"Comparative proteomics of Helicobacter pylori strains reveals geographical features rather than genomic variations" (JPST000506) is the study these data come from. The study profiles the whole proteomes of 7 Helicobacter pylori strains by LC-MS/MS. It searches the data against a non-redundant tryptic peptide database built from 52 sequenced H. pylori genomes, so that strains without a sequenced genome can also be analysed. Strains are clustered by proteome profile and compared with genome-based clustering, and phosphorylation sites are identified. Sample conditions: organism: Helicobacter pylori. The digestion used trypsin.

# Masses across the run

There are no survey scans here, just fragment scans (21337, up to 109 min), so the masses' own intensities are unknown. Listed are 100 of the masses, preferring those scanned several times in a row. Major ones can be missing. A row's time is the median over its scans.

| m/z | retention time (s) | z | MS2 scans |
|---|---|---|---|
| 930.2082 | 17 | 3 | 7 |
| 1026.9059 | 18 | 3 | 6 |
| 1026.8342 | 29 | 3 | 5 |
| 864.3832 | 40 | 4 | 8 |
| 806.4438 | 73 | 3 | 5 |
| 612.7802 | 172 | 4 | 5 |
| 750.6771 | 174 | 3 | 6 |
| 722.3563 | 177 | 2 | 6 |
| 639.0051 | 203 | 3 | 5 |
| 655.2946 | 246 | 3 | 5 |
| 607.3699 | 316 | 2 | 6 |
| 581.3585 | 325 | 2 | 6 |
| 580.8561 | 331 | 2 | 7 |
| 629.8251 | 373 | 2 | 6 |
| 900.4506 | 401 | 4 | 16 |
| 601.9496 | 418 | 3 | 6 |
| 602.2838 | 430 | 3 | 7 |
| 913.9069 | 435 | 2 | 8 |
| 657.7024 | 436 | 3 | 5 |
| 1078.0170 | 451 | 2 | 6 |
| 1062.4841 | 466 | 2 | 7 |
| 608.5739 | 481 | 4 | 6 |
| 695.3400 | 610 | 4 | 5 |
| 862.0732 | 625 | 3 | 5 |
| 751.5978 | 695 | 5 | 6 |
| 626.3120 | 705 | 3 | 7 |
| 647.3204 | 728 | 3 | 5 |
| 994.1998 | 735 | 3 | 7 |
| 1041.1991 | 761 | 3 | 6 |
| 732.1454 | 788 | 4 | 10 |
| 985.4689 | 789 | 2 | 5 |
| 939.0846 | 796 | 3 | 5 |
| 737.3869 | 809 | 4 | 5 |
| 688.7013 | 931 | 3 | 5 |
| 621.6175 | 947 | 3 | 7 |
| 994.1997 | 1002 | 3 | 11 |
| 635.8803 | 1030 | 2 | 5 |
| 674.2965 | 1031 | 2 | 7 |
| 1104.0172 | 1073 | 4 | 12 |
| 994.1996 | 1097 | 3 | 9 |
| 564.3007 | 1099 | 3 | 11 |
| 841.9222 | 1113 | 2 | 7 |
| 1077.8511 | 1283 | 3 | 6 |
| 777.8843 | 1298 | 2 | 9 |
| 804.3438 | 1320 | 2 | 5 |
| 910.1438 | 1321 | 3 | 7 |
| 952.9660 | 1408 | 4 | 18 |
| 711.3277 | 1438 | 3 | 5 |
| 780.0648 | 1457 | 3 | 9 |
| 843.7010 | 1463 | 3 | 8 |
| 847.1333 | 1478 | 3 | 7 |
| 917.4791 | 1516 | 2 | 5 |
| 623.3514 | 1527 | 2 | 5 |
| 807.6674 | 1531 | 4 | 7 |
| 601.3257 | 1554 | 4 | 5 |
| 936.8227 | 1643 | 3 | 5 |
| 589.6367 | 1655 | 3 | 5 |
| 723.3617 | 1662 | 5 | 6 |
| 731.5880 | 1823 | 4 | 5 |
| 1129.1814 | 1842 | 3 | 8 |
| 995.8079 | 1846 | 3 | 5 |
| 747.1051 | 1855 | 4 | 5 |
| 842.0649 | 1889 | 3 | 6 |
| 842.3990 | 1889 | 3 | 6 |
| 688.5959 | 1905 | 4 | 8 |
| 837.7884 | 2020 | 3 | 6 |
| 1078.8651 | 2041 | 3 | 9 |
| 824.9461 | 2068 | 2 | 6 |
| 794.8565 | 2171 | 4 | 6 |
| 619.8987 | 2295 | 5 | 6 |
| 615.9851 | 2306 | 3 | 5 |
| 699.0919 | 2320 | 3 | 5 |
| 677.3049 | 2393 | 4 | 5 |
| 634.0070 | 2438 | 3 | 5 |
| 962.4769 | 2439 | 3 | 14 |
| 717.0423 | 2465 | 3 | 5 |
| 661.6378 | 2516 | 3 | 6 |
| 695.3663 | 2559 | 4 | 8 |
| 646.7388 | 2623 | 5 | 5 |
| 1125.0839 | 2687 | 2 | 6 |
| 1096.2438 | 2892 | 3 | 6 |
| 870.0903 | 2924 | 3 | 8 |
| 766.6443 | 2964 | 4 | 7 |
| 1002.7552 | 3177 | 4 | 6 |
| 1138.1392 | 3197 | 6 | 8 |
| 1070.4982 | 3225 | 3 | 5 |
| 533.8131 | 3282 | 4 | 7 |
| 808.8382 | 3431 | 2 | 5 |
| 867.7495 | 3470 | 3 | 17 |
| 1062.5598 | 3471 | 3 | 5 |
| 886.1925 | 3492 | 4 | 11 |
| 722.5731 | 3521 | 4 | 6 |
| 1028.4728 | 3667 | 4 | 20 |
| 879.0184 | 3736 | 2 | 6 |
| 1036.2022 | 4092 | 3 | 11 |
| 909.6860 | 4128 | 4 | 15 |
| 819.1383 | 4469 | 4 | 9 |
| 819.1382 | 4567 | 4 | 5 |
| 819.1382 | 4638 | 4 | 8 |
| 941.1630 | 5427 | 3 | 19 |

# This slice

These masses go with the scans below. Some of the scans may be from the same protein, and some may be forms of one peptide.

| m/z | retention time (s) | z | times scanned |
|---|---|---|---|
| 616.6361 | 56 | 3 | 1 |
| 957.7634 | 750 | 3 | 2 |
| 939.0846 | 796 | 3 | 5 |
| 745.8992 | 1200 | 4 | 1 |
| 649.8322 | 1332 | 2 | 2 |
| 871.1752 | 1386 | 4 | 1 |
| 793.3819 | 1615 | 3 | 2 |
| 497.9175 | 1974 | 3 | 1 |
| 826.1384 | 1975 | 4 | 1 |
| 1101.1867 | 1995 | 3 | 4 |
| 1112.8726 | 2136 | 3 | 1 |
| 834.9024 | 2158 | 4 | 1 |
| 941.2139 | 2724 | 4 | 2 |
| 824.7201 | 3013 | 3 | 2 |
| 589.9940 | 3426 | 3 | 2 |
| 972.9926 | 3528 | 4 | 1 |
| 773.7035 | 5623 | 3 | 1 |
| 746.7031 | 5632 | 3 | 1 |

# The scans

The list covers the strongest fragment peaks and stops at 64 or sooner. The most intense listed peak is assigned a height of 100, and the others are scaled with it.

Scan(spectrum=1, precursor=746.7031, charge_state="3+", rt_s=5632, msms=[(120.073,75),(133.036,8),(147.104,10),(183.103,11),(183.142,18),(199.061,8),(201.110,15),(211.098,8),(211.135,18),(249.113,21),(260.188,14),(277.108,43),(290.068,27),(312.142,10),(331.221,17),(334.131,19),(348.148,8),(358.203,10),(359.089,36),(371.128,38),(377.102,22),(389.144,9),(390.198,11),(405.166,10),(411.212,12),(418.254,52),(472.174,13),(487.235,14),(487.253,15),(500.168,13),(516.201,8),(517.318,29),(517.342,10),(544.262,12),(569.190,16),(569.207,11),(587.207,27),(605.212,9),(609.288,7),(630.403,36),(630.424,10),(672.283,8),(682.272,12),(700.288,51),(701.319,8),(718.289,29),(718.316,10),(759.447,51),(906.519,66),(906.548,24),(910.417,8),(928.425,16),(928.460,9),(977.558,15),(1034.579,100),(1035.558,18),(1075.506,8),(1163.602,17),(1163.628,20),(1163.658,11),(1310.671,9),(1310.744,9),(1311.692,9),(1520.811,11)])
Sequence: EVC[+57.0215]ESLPLFEGAFELVSALK, probability 0.75; else EVC[+57.0215]ESLPLFEGAFDLISALK, probability 0.20
Ion assignments, assuming the first:
- y4, 418.254
- y5 +V, 517.342
- y6 +L, 630.424
- y7 +E, 759.447
- y8 +F, 906.519
- y9 +A, 977.558
- y10 +G, 1034.579
- y11 +E, 1163.628
- y12 +F, 1310.671
- y14 +PL, 1520.811
- b3 +EVC[+57.0215], 389.144
- b5 +ES, 605.212
- b6 +L, 718.316
- b8 +PL, 928.460
- b9 +F, 1075.506
- b4-H2O, 500.168
- b5-H2O, 587.207
- b6-H2O, 700.288
- b8-H2O, 910.417
- LFE internal, 390.198
- PLFE internal, 487.253

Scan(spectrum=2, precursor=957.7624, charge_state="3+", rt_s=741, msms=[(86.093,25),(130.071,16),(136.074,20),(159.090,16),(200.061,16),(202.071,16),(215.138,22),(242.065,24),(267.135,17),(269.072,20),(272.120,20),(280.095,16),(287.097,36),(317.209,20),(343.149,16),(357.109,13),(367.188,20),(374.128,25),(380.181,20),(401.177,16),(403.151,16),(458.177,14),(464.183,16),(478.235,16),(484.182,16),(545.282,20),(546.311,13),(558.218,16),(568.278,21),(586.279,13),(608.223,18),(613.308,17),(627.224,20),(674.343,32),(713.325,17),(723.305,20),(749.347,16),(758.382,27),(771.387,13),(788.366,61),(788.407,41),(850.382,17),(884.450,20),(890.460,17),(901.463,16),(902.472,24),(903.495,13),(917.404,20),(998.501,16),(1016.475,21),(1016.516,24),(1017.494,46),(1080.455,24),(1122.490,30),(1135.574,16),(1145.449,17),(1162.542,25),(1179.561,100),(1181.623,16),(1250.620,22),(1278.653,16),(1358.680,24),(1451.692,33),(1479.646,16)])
Sequence: [+57.0215]-DNSPSSISNYWLDGVYDINENNGIK, probability 0.40
Ion assignments:
- y6, 674.343
- y8 +IN, 901.463
- y9 +D, 1016.516
- y10 +Y, 1179.561
- y11 +V, 1278.653
- b2 +[+57.0215]-DN, 287.097
- b3 +S, 374.128
- b5 +PS, 558.218
- b10, 1122.490
- y8-NH3, 884.450
- y9-H2O, 998.501
- y10-NH3, 1162.542
- b3-NH3, 357.109
- PSSISN internal, 586.279
- Y immonium, 136.074
- W immonium, 159.090

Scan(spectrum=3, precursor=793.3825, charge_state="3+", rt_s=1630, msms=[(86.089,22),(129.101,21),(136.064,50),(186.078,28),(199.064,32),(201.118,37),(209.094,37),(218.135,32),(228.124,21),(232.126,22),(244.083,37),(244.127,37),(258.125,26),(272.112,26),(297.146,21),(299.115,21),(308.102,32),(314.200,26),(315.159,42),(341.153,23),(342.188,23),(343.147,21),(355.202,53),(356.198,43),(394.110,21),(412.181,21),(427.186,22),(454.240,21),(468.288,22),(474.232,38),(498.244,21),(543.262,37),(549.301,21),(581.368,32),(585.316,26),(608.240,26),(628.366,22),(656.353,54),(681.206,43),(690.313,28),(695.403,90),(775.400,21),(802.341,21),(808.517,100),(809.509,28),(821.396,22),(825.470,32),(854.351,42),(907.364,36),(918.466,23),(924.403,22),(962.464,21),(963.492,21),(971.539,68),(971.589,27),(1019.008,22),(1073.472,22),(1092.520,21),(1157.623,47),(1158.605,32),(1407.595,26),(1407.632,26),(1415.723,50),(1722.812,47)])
Sequence: AN[+0.9840]GVSLIFC[+57.0215]EEDAYLNILHAK, probability 0.95
Ion assignments:
- y3 +HAK, 355.202
- y4 +L, 468.288
- y5 +I, 581.368
- y6 +N, 695.403
- y7 +L, 808.517
- y10 +DAY, 1157.623
- y12 +EE, 1415.723
- y14 +FC[+57.0215], 1722.812
- y15²⁺ +I, 918.466
- b7, 656.353
- b10 +FC[+57.0215]E, 1092.520
- b13 +EDA, 1407.595
- y1-H2O, 129.101
- b5-H2O, 412.181
- a7, 628.366
- GVS internal, 244.127

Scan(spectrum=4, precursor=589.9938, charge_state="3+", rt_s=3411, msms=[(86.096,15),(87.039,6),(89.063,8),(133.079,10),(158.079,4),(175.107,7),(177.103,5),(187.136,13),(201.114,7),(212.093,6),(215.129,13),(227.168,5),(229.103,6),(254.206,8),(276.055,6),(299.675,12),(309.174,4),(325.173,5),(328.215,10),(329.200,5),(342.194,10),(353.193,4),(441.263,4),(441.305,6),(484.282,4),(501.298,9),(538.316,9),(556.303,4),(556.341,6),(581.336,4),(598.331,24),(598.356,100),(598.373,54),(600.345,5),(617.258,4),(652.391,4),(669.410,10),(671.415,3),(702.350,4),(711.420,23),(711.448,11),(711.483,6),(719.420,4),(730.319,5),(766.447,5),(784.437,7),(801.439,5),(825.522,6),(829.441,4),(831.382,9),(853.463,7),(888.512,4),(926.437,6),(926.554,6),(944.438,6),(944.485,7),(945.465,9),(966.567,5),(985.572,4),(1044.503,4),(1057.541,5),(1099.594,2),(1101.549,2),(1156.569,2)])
Sequence: TLLLDIDC[+57.0215]IIPNIVR, probability 0.99
Ion assignments:
- y5, 598.373
- y6 +I, 711.448
- y9 +DC[+57.0215]I, 1099.594
- b4, 441.305
- b5 +D, 556.341
- b6 +I, 669.410
- b7 +D, 784.437
- b8 +C[+57.0215], 944.485
- b9 +I, 1057.541
- y4-NH3, 484.282
- y5-NH3, 581.336
- y10-NH3²⁺, 598.331
- b5-H2O, 538.316
- b7-H2O, 766.447
- L/I immonium, 86.096

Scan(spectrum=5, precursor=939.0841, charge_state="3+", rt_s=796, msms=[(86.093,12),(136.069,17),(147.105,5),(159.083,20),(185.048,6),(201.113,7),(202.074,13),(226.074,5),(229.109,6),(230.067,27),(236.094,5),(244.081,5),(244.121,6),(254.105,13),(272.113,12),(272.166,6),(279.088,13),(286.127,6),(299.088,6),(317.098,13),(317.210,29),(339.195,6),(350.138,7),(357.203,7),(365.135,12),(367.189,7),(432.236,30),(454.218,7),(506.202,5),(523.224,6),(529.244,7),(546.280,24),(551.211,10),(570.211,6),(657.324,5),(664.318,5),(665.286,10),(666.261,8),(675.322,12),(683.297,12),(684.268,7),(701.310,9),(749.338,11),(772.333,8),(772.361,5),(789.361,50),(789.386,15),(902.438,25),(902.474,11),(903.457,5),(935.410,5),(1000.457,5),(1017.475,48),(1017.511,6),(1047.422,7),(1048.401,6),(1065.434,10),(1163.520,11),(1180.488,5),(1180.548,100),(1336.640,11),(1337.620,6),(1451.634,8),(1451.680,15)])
Sequence: DNSPSSISNYWLDGVYDINENN[+0.9840]GIK, probability 0.85
Ion assignments:
- y5, 546.280
- y6 +E, 675.322
- y7 +N, 789.386
- y8 +I, 902.474
- y9 +D, 1017.475
- y10 +Y, 1180.548
- y12 +GV, 1336.640
- y13 +D, 1451.680
- b7, 701.310
- b10 +SNY, 1065.434
- y6-H2O, 657.324
- y7-NH3, 772.361
- y9-NH3, 1000.457
- y10-NH3, 1163.520
- b6-H2O, 570.211
- b7-H2O, 683.297
- b10-H2O, 1047.422

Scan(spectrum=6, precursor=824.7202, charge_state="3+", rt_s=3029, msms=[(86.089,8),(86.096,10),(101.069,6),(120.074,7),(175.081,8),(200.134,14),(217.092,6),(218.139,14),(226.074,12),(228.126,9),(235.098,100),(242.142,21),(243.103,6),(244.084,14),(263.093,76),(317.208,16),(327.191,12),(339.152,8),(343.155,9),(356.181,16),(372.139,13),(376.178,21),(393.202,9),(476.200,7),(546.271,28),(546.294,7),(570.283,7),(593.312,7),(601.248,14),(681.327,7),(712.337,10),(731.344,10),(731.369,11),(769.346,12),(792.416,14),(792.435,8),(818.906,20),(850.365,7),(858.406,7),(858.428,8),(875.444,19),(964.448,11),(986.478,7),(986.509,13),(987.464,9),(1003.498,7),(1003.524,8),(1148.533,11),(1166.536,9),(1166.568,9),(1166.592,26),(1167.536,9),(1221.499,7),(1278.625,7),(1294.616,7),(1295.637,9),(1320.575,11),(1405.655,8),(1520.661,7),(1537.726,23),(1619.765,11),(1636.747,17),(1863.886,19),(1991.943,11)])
Sequence: FSTHLYGGTPSAVSTNIDIYNSK, probability 0.35
Ion assignments:
- b9, 964.448
- b11 +PS, 1148.533
- b14 +AVS, 1405.655
- b6-H2O, 731.344
- b17-H2O²⁺, 858.428
- L/I immonium, 86.096

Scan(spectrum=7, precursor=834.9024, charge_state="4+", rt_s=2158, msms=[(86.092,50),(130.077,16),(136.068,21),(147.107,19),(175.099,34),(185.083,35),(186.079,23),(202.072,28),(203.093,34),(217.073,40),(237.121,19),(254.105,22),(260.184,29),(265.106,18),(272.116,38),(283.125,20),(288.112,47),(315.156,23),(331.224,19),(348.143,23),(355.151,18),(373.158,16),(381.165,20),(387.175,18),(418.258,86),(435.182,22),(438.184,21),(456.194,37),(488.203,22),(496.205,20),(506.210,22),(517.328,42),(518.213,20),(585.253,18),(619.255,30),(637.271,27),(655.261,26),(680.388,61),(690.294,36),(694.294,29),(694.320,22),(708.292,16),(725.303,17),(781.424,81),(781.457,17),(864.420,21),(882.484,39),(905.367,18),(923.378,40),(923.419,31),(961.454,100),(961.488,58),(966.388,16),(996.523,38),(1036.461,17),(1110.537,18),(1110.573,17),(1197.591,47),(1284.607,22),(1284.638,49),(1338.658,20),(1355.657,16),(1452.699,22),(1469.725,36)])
Sequence: TTSTTYAQSLLSNLTDAVNASSNNTTYVSALK, probability 0.90
Ion assignments:
- y3 +ALK, 331.224
- y4 +S, 418.258
- y5 +V, 517.328
- y6 +Y, 680.388
- y7 +T, 781.424
- y8 +T, 882.484
- y9 +N, 996.523
- y10 +N, 1110.573
- y11 +S, 1197.591
- y12 +S, 1284.638
- y13 +A, 1355.657
- y14 +N, 1469.725
- y13-NH3, 1338.658
- y14-NH3, 1452.699
- b3-H2O, 272.116
- b6-H2O, 637.271
- b9-H2O, 923.419
- b10-H2O, 1036.461

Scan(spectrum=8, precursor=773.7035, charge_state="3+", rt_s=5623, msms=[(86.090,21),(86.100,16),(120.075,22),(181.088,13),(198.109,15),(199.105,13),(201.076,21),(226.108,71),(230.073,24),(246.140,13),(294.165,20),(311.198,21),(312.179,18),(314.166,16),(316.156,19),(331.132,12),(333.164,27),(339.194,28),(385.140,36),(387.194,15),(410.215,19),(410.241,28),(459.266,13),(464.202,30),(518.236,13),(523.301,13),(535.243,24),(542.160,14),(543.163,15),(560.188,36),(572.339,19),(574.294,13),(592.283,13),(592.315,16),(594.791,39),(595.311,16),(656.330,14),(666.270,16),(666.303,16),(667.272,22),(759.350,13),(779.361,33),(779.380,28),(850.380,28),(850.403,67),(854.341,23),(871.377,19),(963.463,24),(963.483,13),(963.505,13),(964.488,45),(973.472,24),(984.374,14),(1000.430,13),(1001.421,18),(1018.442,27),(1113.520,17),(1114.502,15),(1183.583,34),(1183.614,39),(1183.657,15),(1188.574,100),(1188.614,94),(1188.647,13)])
Sequence: DNDNTPTLFLPQIALMAMGEK, probability 0.90
Ion assignments:
- y6, 666.303
- y7 +L, 779.380
- y8 +A, 850.403
- y9 +I, 963.505
- y11 +PQ, 1188.614
- b2 +DN, 230.073
- b5 +DNT, 560.188
- b8 +PTL, 871.377
- b9 +F, 1018.442
- y3-NH3, 316.156
- y5-NH3, 518.236
- b5-NH3, 543.163
- b8-NH3, 854.341
- b9-H2O, 1000.430
- b9-NH3, 1001.421
- b10-H2O, 1113.520
- b10-NH3, 1114.502
- PQIA internal, 410.241
- PTLFL internal, 572.339

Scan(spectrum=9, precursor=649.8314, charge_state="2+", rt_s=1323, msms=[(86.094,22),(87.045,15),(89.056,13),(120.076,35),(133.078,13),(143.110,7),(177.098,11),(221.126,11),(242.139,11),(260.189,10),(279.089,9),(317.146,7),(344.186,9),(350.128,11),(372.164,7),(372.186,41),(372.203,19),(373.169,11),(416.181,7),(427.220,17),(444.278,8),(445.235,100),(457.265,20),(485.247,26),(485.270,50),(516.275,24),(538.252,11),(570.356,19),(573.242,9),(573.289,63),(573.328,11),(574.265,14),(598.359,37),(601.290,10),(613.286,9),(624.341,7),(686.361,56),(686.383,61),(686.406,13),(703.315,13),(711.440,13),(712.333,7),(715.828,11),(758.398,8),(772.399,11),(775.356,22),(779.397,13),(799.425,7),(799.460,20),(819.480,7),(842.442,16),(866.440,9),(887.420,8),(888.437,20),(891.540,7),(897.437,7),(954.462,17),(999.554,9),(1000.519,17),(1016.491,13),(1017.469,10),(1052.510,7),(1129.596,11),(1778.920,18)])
Sequence: not identified

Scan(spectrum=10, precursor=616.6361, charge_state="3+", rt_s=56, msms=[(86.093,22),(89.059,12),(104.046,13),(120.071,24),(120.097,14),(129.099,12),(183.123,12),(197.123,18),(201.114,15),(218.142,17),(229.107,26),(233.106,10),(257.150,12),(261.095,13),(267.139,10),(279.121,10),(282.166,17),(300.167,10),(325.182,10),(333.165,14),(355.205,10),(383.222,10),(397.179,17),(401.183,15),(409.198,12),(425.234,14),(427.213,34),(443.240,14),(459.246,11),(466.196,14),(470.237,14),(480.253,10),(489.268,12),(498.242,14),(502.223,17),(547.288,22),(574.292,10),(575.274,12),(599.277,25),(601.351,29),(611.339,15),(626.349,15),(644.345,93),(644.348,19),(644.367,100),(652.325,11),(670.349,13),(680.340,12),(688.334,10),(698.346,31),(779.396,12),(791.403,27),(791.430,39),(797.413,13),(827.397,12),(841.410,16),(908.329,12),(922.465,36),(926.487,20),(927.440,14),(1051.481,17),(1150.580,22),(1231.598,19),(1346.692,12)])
Sequence: EVWSPVVEMFPTIDAK, probability 0.90
Ion assignments:
- y6, 644.348
- y7 +F, 791.430
- y8 +M, 922.465
- y10 +VE, 1150.580
- y12 +PV, 1346.692
- b4, 502.223
- b5 +P, 599.277
- b6 +V, 698.346
- b7 +V, 797.413
- y6-H2O, 626.349
- b3-H2O, 397.179
- b6-H2O, 680.340
- b7-H2O, 779.396
- a6, 670.349
- PVVE internal, 425.234
- PTID internal, 427.213
- VWSP internal, 470.237
- L/I immonium, 86.093

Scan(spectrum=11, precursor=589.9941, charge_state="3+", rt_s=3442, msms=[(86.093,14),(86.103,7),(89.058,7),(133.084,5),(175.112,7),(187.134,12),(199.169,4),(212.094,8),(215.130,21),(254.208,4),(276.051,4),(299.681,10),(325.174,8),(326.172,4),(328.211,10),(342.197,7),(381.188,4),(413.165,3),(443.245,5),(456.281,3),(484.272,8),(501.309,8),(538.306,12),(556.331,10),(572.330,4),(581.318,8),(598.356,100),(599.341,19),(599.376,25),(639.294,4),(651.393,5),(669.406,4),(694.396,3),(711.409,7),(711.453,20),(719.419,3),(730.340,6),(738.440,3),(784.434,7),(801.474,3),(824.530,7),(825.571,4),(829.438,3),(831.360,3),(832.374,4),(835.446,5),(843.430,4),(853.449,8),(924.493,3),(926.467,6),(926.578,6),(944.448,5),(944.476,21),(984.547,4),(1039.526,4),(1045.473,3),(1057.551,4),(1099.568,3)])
Same precursor as scan 4. Recurring here: scan 4's b5, b6, b7, b8, b9 and y6.
Sequence: TLLLDIDC[+57.0215]IIPNIVR, probability 0.99
Ion assignments:
- y4, 501.309
- y5 +P, 598.356
- y5²⁺, 299.681
- y6 +I, 711.453
- y7 +I, 824.530
- y8 +C[+57.0215], 984.547
- y9 +D, 1099.568
- b5, 556.331
- b6 +I, 669.406
- b7 +D, 784.434
- b8 +C[+57.0215], 944.476
- b9 +I, 1057.551
- y8-NH3²⁺, 484.272
- b6-H2O, 651.393
- b8-H2O, 926.467
- b9-H2O, 1039.526
- LLD internal, 342.197
- L/I immonium, 86.093

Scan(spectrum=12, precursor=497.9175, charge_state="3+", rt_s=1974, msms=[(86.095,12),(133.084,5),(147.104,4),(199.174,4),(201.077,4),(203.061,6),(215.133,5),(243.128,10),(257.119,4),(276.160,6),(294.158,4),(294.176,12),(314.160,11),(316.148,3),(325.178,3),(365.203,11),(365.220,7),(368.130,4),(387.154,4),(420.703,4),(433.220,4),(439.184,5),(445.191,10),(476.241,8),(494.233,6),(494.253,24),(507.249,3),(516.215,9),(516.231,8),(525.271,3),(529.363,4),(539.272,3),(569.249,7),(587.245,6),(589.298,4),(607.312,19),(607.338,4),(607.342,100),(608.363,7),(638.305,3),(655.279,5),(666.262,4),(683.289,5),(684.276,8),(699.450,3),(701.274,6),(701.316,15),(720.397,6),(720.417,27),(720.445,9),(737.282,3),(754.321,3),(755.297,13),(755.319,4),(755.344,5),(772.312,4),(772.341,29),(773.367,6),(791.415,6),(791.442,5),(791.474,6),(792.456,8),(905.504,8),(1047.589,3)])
Sequence: N[+0.9840]SIEAANAIIEAFK, probability 0.98
Ion assignments:
- y2 +FK, 294.176
- y3 +A, 365.220
- y4 +E, 494.253
- y5 +I, 607.342
- y6 +I, 720.417
- y7 +A, 791.474
- y8 +N, 905.504
- y10 +AA, 1047.589
- b2 +N[+0.9840]S, 203.061
- b3 +I, 316.148
- b4 +E, 445.191
- b5 +A, 516.231
- b7 +AN, 701.316
- b8 +A, 772.341
- y4-H2O, 476.241
- b6-H2O, 569.249
- b7-H2O, 683.289
- b7-NH3, 684.276
- b8-H2O, 754.321
- b8-NH3, 755.319
- L/I immonium, 86.095

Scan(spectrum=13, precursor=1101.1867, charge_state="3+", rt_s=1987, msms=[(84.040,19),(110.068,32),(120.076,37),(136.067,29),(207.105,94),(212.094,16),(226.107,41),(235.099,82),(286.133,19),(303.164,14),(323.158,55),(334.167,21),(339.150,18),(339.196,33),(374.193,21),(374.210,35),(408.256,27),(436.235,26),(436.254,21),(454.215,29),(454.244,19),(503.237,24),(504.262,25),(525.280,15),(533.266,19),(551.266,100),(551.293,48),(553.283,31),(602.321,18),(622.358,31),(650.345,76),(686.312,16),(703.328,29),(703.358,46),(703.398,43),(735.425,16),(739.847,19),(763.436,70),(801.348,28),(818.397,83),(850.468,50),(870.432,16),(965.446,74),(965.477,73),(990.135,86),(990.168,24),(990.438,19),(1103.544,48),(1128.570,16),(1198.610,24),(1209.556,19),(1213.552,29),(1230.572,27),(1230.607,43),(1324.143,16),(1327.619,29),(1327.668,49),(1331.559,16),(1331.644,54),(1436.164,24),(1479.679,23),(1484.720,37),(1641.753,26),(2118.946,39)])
Sequence: SFVPPQLDVLSYGGAEYFTQHFDTVEAGAR, probability 0.90
Ion assignments:
- y4, 374.210
- y6 +VE, 602.321
- y7 +T, 703.358
- y8 +D, 818.397
- y9 +F, 965.477
- y11 +QH, 1230.572
- y12 +T, 1331.644
- y13²⁺ +F, 739.847
- y14 +Y, 1641.753
- y19, 2118.946
- y22²⁺ +VLS, 1209.556
- y26²⁺, 1436.164
- y27²⁺ +P, 1484.720
- y27³⁺, 990.135
- b3 +SFV, 334.167
- y11-NH3, 1213.552
- PPQL internal, 436.254
- PPQLDV internal, 650.345
- H immonium, 110.068

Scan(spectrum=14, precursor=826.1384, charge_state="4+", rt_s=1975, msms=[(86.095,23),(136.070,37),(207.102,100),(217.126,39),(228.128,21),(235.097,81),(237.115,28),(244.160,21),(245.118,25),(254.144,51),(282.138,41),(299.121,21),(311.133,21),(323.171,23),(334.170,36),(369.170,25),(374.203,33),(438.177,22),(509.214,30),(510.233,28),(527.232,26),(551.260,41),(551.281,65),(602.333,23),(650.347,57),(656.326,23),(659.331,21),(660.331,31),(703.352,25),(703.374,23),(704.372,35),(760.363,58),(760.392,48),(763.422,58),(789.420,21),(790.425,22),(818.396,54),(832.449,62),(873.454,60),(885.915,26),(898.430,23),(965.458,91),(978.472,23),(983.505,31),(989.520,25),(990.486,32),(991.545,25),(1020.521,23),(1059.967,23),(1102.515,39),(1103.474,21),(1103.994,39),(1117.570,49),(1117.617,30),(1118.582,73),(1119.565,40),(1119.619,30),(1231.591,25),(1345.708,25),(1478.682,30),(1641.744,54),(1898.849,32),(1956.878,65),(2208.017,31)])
Same neutral mass as scan 13, in a different charge state and at about the same time. The peaks in common include scan 13's b3, y4, y7, y8, y9 and y14.
Sequence: SFVPPQLDVLSYGGAEYFTQHFDTVEAGAR, probability 0.90
Ion assignments:
- y4, 374.203
- y7 +TVE, 703.374
- y8 +D, 818.396
- y9 +F, 965.458
- y10 +H, 1102.515
- y13 +FTQ, 1478.682
- y14 +Y, 1641.744
- y15²⁺ +E, 885.915
- y17 +GA, 1898.849
- y19²⁺ +YG, 1059.967
- y20²⁺ +S, 1103.474
- b3 +SFV, 334.170
- b6 +PPQ, 656.326
- b9 +LDV, 983.505
- PPQLDV internal, 650.347
- L/I immonium, 86.095

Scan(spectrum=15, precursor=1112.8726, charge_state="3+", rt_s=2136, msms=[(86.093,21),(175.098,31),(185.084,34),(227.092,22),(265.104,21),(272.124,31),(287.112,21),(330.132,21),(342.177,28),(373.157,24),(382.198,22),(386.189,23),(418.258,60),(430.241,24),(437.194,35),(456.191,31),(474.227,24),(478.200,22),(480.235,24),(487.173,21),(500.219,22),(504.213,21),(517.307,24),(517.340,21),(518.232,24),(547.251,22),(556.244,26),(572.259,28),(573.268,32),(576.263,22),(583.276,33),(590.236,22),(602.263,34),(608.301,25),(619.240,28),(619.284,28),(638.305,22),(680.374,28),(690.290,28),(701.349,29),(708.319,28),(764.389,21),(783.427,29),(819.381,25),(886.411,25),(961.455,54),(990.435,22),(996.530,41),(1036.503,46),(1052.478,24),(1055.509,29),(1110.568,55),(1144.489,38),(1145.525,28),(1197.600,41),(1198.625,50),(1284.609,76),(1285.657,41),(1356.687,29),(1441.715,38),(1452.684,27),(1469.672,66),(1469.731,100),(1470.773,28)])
Same neutral mass as scan 7, in a different charge state and at about the same time. The peaks in common include that scan's y4, y5, y9, y10, y11, y12 and y14.
Sequence: TTSTTYAQSLLSNLTDAVNASSNNTTYVSALK, probability 0.60
Ion assignments:
- y4, 418.258
- y5 +V, 517.340
- y9, 996.530
- y10 +N, 1110.568
- y11 +S, 1197.600
- y12 +S, 1284.609
- y14 +NA, 1469.731
- y23²⁺, 1198.625
- y14-NH3, 1452.684
- b3-H2O, 272.124
- b5-H2O, 474.227
- b7-H2O, 708.319
- b10-H2O, 1036.503
- L/I immonium, 86.093

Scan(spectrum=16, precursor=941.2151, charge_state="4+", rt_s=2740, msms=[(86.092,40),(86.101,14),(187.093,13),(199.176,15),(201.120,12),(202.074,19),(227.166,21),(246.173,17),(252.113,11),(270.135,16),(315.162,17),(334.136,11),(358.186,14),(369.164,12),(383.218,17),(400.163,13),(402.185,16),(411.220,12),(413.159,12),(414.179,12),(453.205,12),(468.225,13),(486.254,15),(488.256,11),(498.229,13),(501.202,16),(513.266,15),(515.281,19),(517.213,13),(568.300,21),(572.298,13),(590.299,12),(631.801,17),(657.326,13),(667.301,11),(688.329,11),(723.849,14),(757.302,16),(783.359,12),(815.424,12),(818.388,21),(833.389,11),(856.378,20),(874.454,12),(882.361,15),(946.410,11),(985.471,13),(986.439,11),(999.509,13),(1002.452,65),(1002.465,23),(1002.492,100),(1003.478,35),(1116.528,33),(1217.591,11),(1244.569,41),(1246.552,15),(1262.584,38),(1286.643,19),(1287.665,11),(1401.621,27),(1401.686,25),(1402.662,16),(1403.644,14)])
Sequence: LLSNTQSAFDQGIALSSNIISAVNSLNPSNNSQEVK picked at isotope +1, probability 0.45; else LLSNTQSAFDQGIALSSNIISAVN[+0.9840]SLNPSNNSQEVK, probability 0.05; else LLSNTQSAFDQGIALSSN[+0.9840]IISAVNSLNPSNNSQEVK, probability 0.05
Ion assignments, assuming the first:
- y7, 818.388
- y9 +PS, 1002.492
- y10 +N, 1116.528
- b8, 815.424
- b12, 1262.584
- y4-NH3, 486.254
- y5-H2O, 572.298
- y9-NH3, 985.471
- b4-NH3, 411.220
- b12-H2O, 1244.569
- AFD internal, 334.136

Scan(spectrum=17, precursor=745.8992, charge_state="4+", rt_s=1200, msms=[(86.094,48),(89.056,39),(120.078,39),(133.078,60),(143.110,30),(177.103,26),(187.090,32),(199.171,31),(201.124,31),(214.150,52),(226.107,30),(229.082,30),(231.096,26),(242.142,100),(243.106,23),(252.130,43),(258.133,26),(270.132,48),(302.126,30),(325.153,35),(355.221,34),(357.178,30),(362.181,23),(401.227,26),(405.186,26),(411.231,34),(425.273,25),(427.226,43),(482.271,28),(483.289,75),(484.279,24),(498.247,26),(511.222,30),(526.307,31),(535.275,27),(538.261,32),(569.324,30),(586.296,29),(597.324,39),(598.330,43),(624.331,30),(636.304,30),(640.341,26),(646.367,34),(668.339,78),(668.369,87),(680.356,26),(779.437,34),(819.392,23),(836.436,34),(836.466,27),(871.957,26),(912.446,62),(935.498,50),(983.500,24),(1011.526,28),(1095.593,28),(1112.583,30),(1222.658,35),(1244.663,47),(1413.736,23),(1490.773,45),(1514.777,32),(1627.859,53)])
Sequence: unknown

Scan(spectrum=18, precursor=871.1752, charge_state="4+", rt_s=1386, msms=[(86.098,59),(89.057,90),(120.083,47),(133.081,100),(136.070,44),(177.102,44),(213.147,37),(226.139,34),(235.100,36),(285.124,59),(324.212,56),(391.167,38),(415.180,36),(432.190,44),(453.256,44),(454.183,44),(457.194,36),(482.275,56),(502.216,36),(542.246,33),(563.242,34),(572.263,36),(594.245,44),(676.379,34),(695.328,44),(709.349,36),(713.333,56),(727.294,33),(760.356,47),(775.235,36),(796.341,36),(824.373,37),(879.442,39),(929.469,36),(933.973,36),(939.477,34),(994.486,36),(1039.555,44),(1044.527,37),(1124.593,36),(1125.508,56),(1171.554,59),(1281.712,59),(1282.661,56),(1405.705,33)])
Sequence: APHFLESFQNYAPLLEVNEASGLLQC[+57.0215]AH[+57.0215]LR, probability 0.25; else APHFLESFQNYAPLLEVNETNGLLQC[+57.0215]AHLR, probability 0.10
Ion assignments, assuming the first:
- y3 +H[+57.0215]LR, 482.275
- y5 +C[+57.0215]A, 713.333
- y9, 1124.593
- y11 +AS, 1282.661
- y16²⁺, 933.973
- b10, 1171.554
- b16²⁺, 929.469
- y6-NH3, 824.373
- L/I immonium, 86.098
- F immonium, 120.083

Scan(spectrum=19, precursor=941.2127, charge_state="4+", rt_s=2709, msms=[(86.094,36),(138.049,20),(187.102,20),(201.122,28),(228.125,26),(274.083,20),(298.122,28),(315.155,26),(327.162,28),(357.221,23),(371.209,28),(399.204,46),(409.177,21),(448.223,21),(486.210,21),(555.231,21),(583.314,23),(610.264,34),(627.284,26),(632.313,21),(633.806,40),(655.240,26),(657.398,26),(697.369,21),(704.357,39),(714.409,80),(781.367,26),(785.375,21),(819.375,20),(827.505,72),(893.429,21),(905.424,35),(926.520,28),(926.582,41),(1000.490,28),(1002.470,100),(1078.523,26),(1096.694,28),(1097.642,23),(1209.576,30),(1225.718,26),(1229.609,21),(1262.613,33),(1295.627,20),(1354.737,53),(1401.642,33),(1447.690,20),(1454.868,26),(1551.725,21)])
Sequence: LLSNTQSAFDQGIALSSNIISAVNSLNPSNNSQEVK picked at isotope +1, probability 0.25; else LLSN[+0.9840]TQSAFDQGIALSSNIISAVNSLNPSNNSQEVK, probability 0.10; else LLSNTQSAFDQGIALSSN[+0.9840]IISAVNSLNPSNNSQEVK, probability 0.10; else LLSNTQSAFDQGIALSSNIISAVN[+0.9840]SLNPSNNSQEVK, probability 0.05
Ion assignments, assuming the first:
- y6, 704.357
- y8 +SN, 905.424
- y9 +P, 1002.470
- y11 +LN, 1229.609
- b12, 1262.613
- L/I immonium, 86.094

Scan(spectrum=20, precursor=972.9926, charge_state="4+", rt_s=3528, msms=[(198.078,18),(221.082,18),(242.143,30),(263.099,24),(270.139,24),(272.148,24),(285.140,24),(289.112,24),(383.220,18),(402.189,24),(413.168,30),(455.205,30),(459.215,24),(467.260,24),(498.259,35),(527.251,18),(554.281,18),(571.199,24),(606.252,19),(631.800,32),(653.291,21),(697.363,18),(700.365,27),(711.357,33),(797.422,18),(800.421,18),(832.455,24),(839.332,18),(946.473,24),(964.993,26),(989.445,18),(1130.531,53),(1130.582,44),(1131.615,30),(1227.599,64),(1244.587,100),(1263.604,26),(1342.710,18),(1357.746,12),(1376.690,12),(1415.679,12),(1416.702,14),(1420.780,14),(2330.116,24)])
Sequence: LLSNTQSAFDQGIALSSNIISAVNSLNPSNNSQEVKK, probability 0.60
Ion assignments:
- y7, 832.455
- y10 +PSN, 1130.582
- y18²⁺, 964.993
- y26²⁺, 1342.710
- y11-NH3, 1227.599
- b8-H2O, 797.422
- b12-H2O, 1244.587

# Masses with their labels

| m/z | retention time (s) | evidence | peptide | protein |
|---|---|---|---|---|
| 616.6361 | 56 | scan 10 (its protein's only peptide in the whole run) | EVWSPVVEMFPTIDAK | Flagellar motor switch protein FliM (A0A1A9HC06) (rests on one peptide) |
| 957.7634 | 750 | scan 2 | [+57.0215]-DNSPSSISNYWLDGVYDINENNGIK (only a guess) | TonB-dependent receptor family protein (A0A7K1NZE2), if the peptide is right |
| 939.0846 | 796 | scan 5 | DNSPSSISNYWLDGVYDINENN[+0.9840]GIK | TonB-dependent receptor family protein (A0A7K1NZE2) |
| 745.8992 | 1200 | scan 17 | no label | - |
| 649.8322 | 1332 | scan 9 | no label | - |
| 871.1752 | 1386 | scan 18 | APHFLESFQNYAPLLEVNEASGLLQC[+57.0215]AH[+57.0215]LR (only a guess) | DUF5644 domain-containing protein (A0A7K1NYY0), if the peptide is right |
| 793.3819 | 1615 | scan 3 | AN[+0.9840]GVSLIFC[+57.0215]EEDAYLNILHAK | DUF5644 domain-containing protein (A0A7K1NYY0) |
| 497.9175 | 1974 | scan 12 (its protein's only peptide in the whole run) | N[+0.9840]SIEAANAIIEAFK | a variant or close relative of gltX (rests on one peptide) |
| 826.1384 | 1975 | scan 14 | SFVPPQLDVLSYGGAEYFTQHFDTVEAGAR | TonB-dependent receptor family protein (A0A7K1NZE2) |
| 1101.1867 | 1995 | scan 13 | SFVPPQLDVLSYGGAEYFTQHFDTVEAGAR | TonB-dependent receptor family protein (A0A7K1NZE2) |
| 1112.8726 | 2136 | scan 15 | TTSTTYAQSLLSNLTDAVNASSNNTTYVSALK (uncertain) | a variant or close relative of Outer membrane protein (A0A2T6VAB4), if the peptide is right |
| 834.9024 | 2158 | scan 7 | TTSTTYAQSLLSNLTDAVNASSNNTTYVSALK | a variant or close relative of Outer membrane protein (A0A2T6VAB4) |
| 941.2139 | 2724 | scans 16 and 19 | LLSNTQSAFDQGIALSSNIISAVNSLNPSNNSQEVK picked at isotope +1 (only a guess) | Outer membrane protein (A0A2T6VAB4), if the peptide is right |
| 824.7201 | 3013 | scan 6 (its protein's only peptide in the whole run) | FSTHLYGGTPSAVSTNIDIYNSK (only a guess) | Outer membrane beta-barrel protein (A0ABD6HJD1), if the peptide is right (rests on one peptide) |
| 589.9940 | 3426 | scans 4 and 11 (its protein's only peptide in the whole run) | TLLLDIDC[+57.0215]IIPNIVR | 5'-3' exonuclease (A0AAW9KC13) (rests on one peptide) |
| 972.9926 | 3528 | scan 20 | LLSNTQSAFDQGIALSSNIISAVNSLNPSNNSQEVKK (uncertain) | Outer membrane protein (A0A2T6VAB4), if the peptide is right |
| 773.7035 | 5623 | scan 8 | DNDNTPTLFLPQIALMAMGEK | DUF5644 domain-containing protein (A0A7K1NYY0) |
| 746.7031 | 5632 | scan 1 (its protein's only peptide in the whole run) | EVC[+57.0215]ESLPLFEGAFELVSALK (uncertain) | Phosphoserine phosphatase (A0ABD4B4J6), if the peptide is right (rests on one peptide) |

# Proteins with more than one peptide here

- Scans 3 and 8: 2 peptides of DUF5644 domain-containing protein (F7218_01720, A0A7K1NYY0). These scans cover residues 299-319 and 458-478 of its 495 residues. Scan 18 may belong here too.
- Scans 5, 13 and 14: 2 peptides of TonB-dependent receptor family protein (F7218_02790, A0A7K1NZE2). These scans cover residues 261-285 and 575-604 of its 841 residues. Scan 2 may belong here too.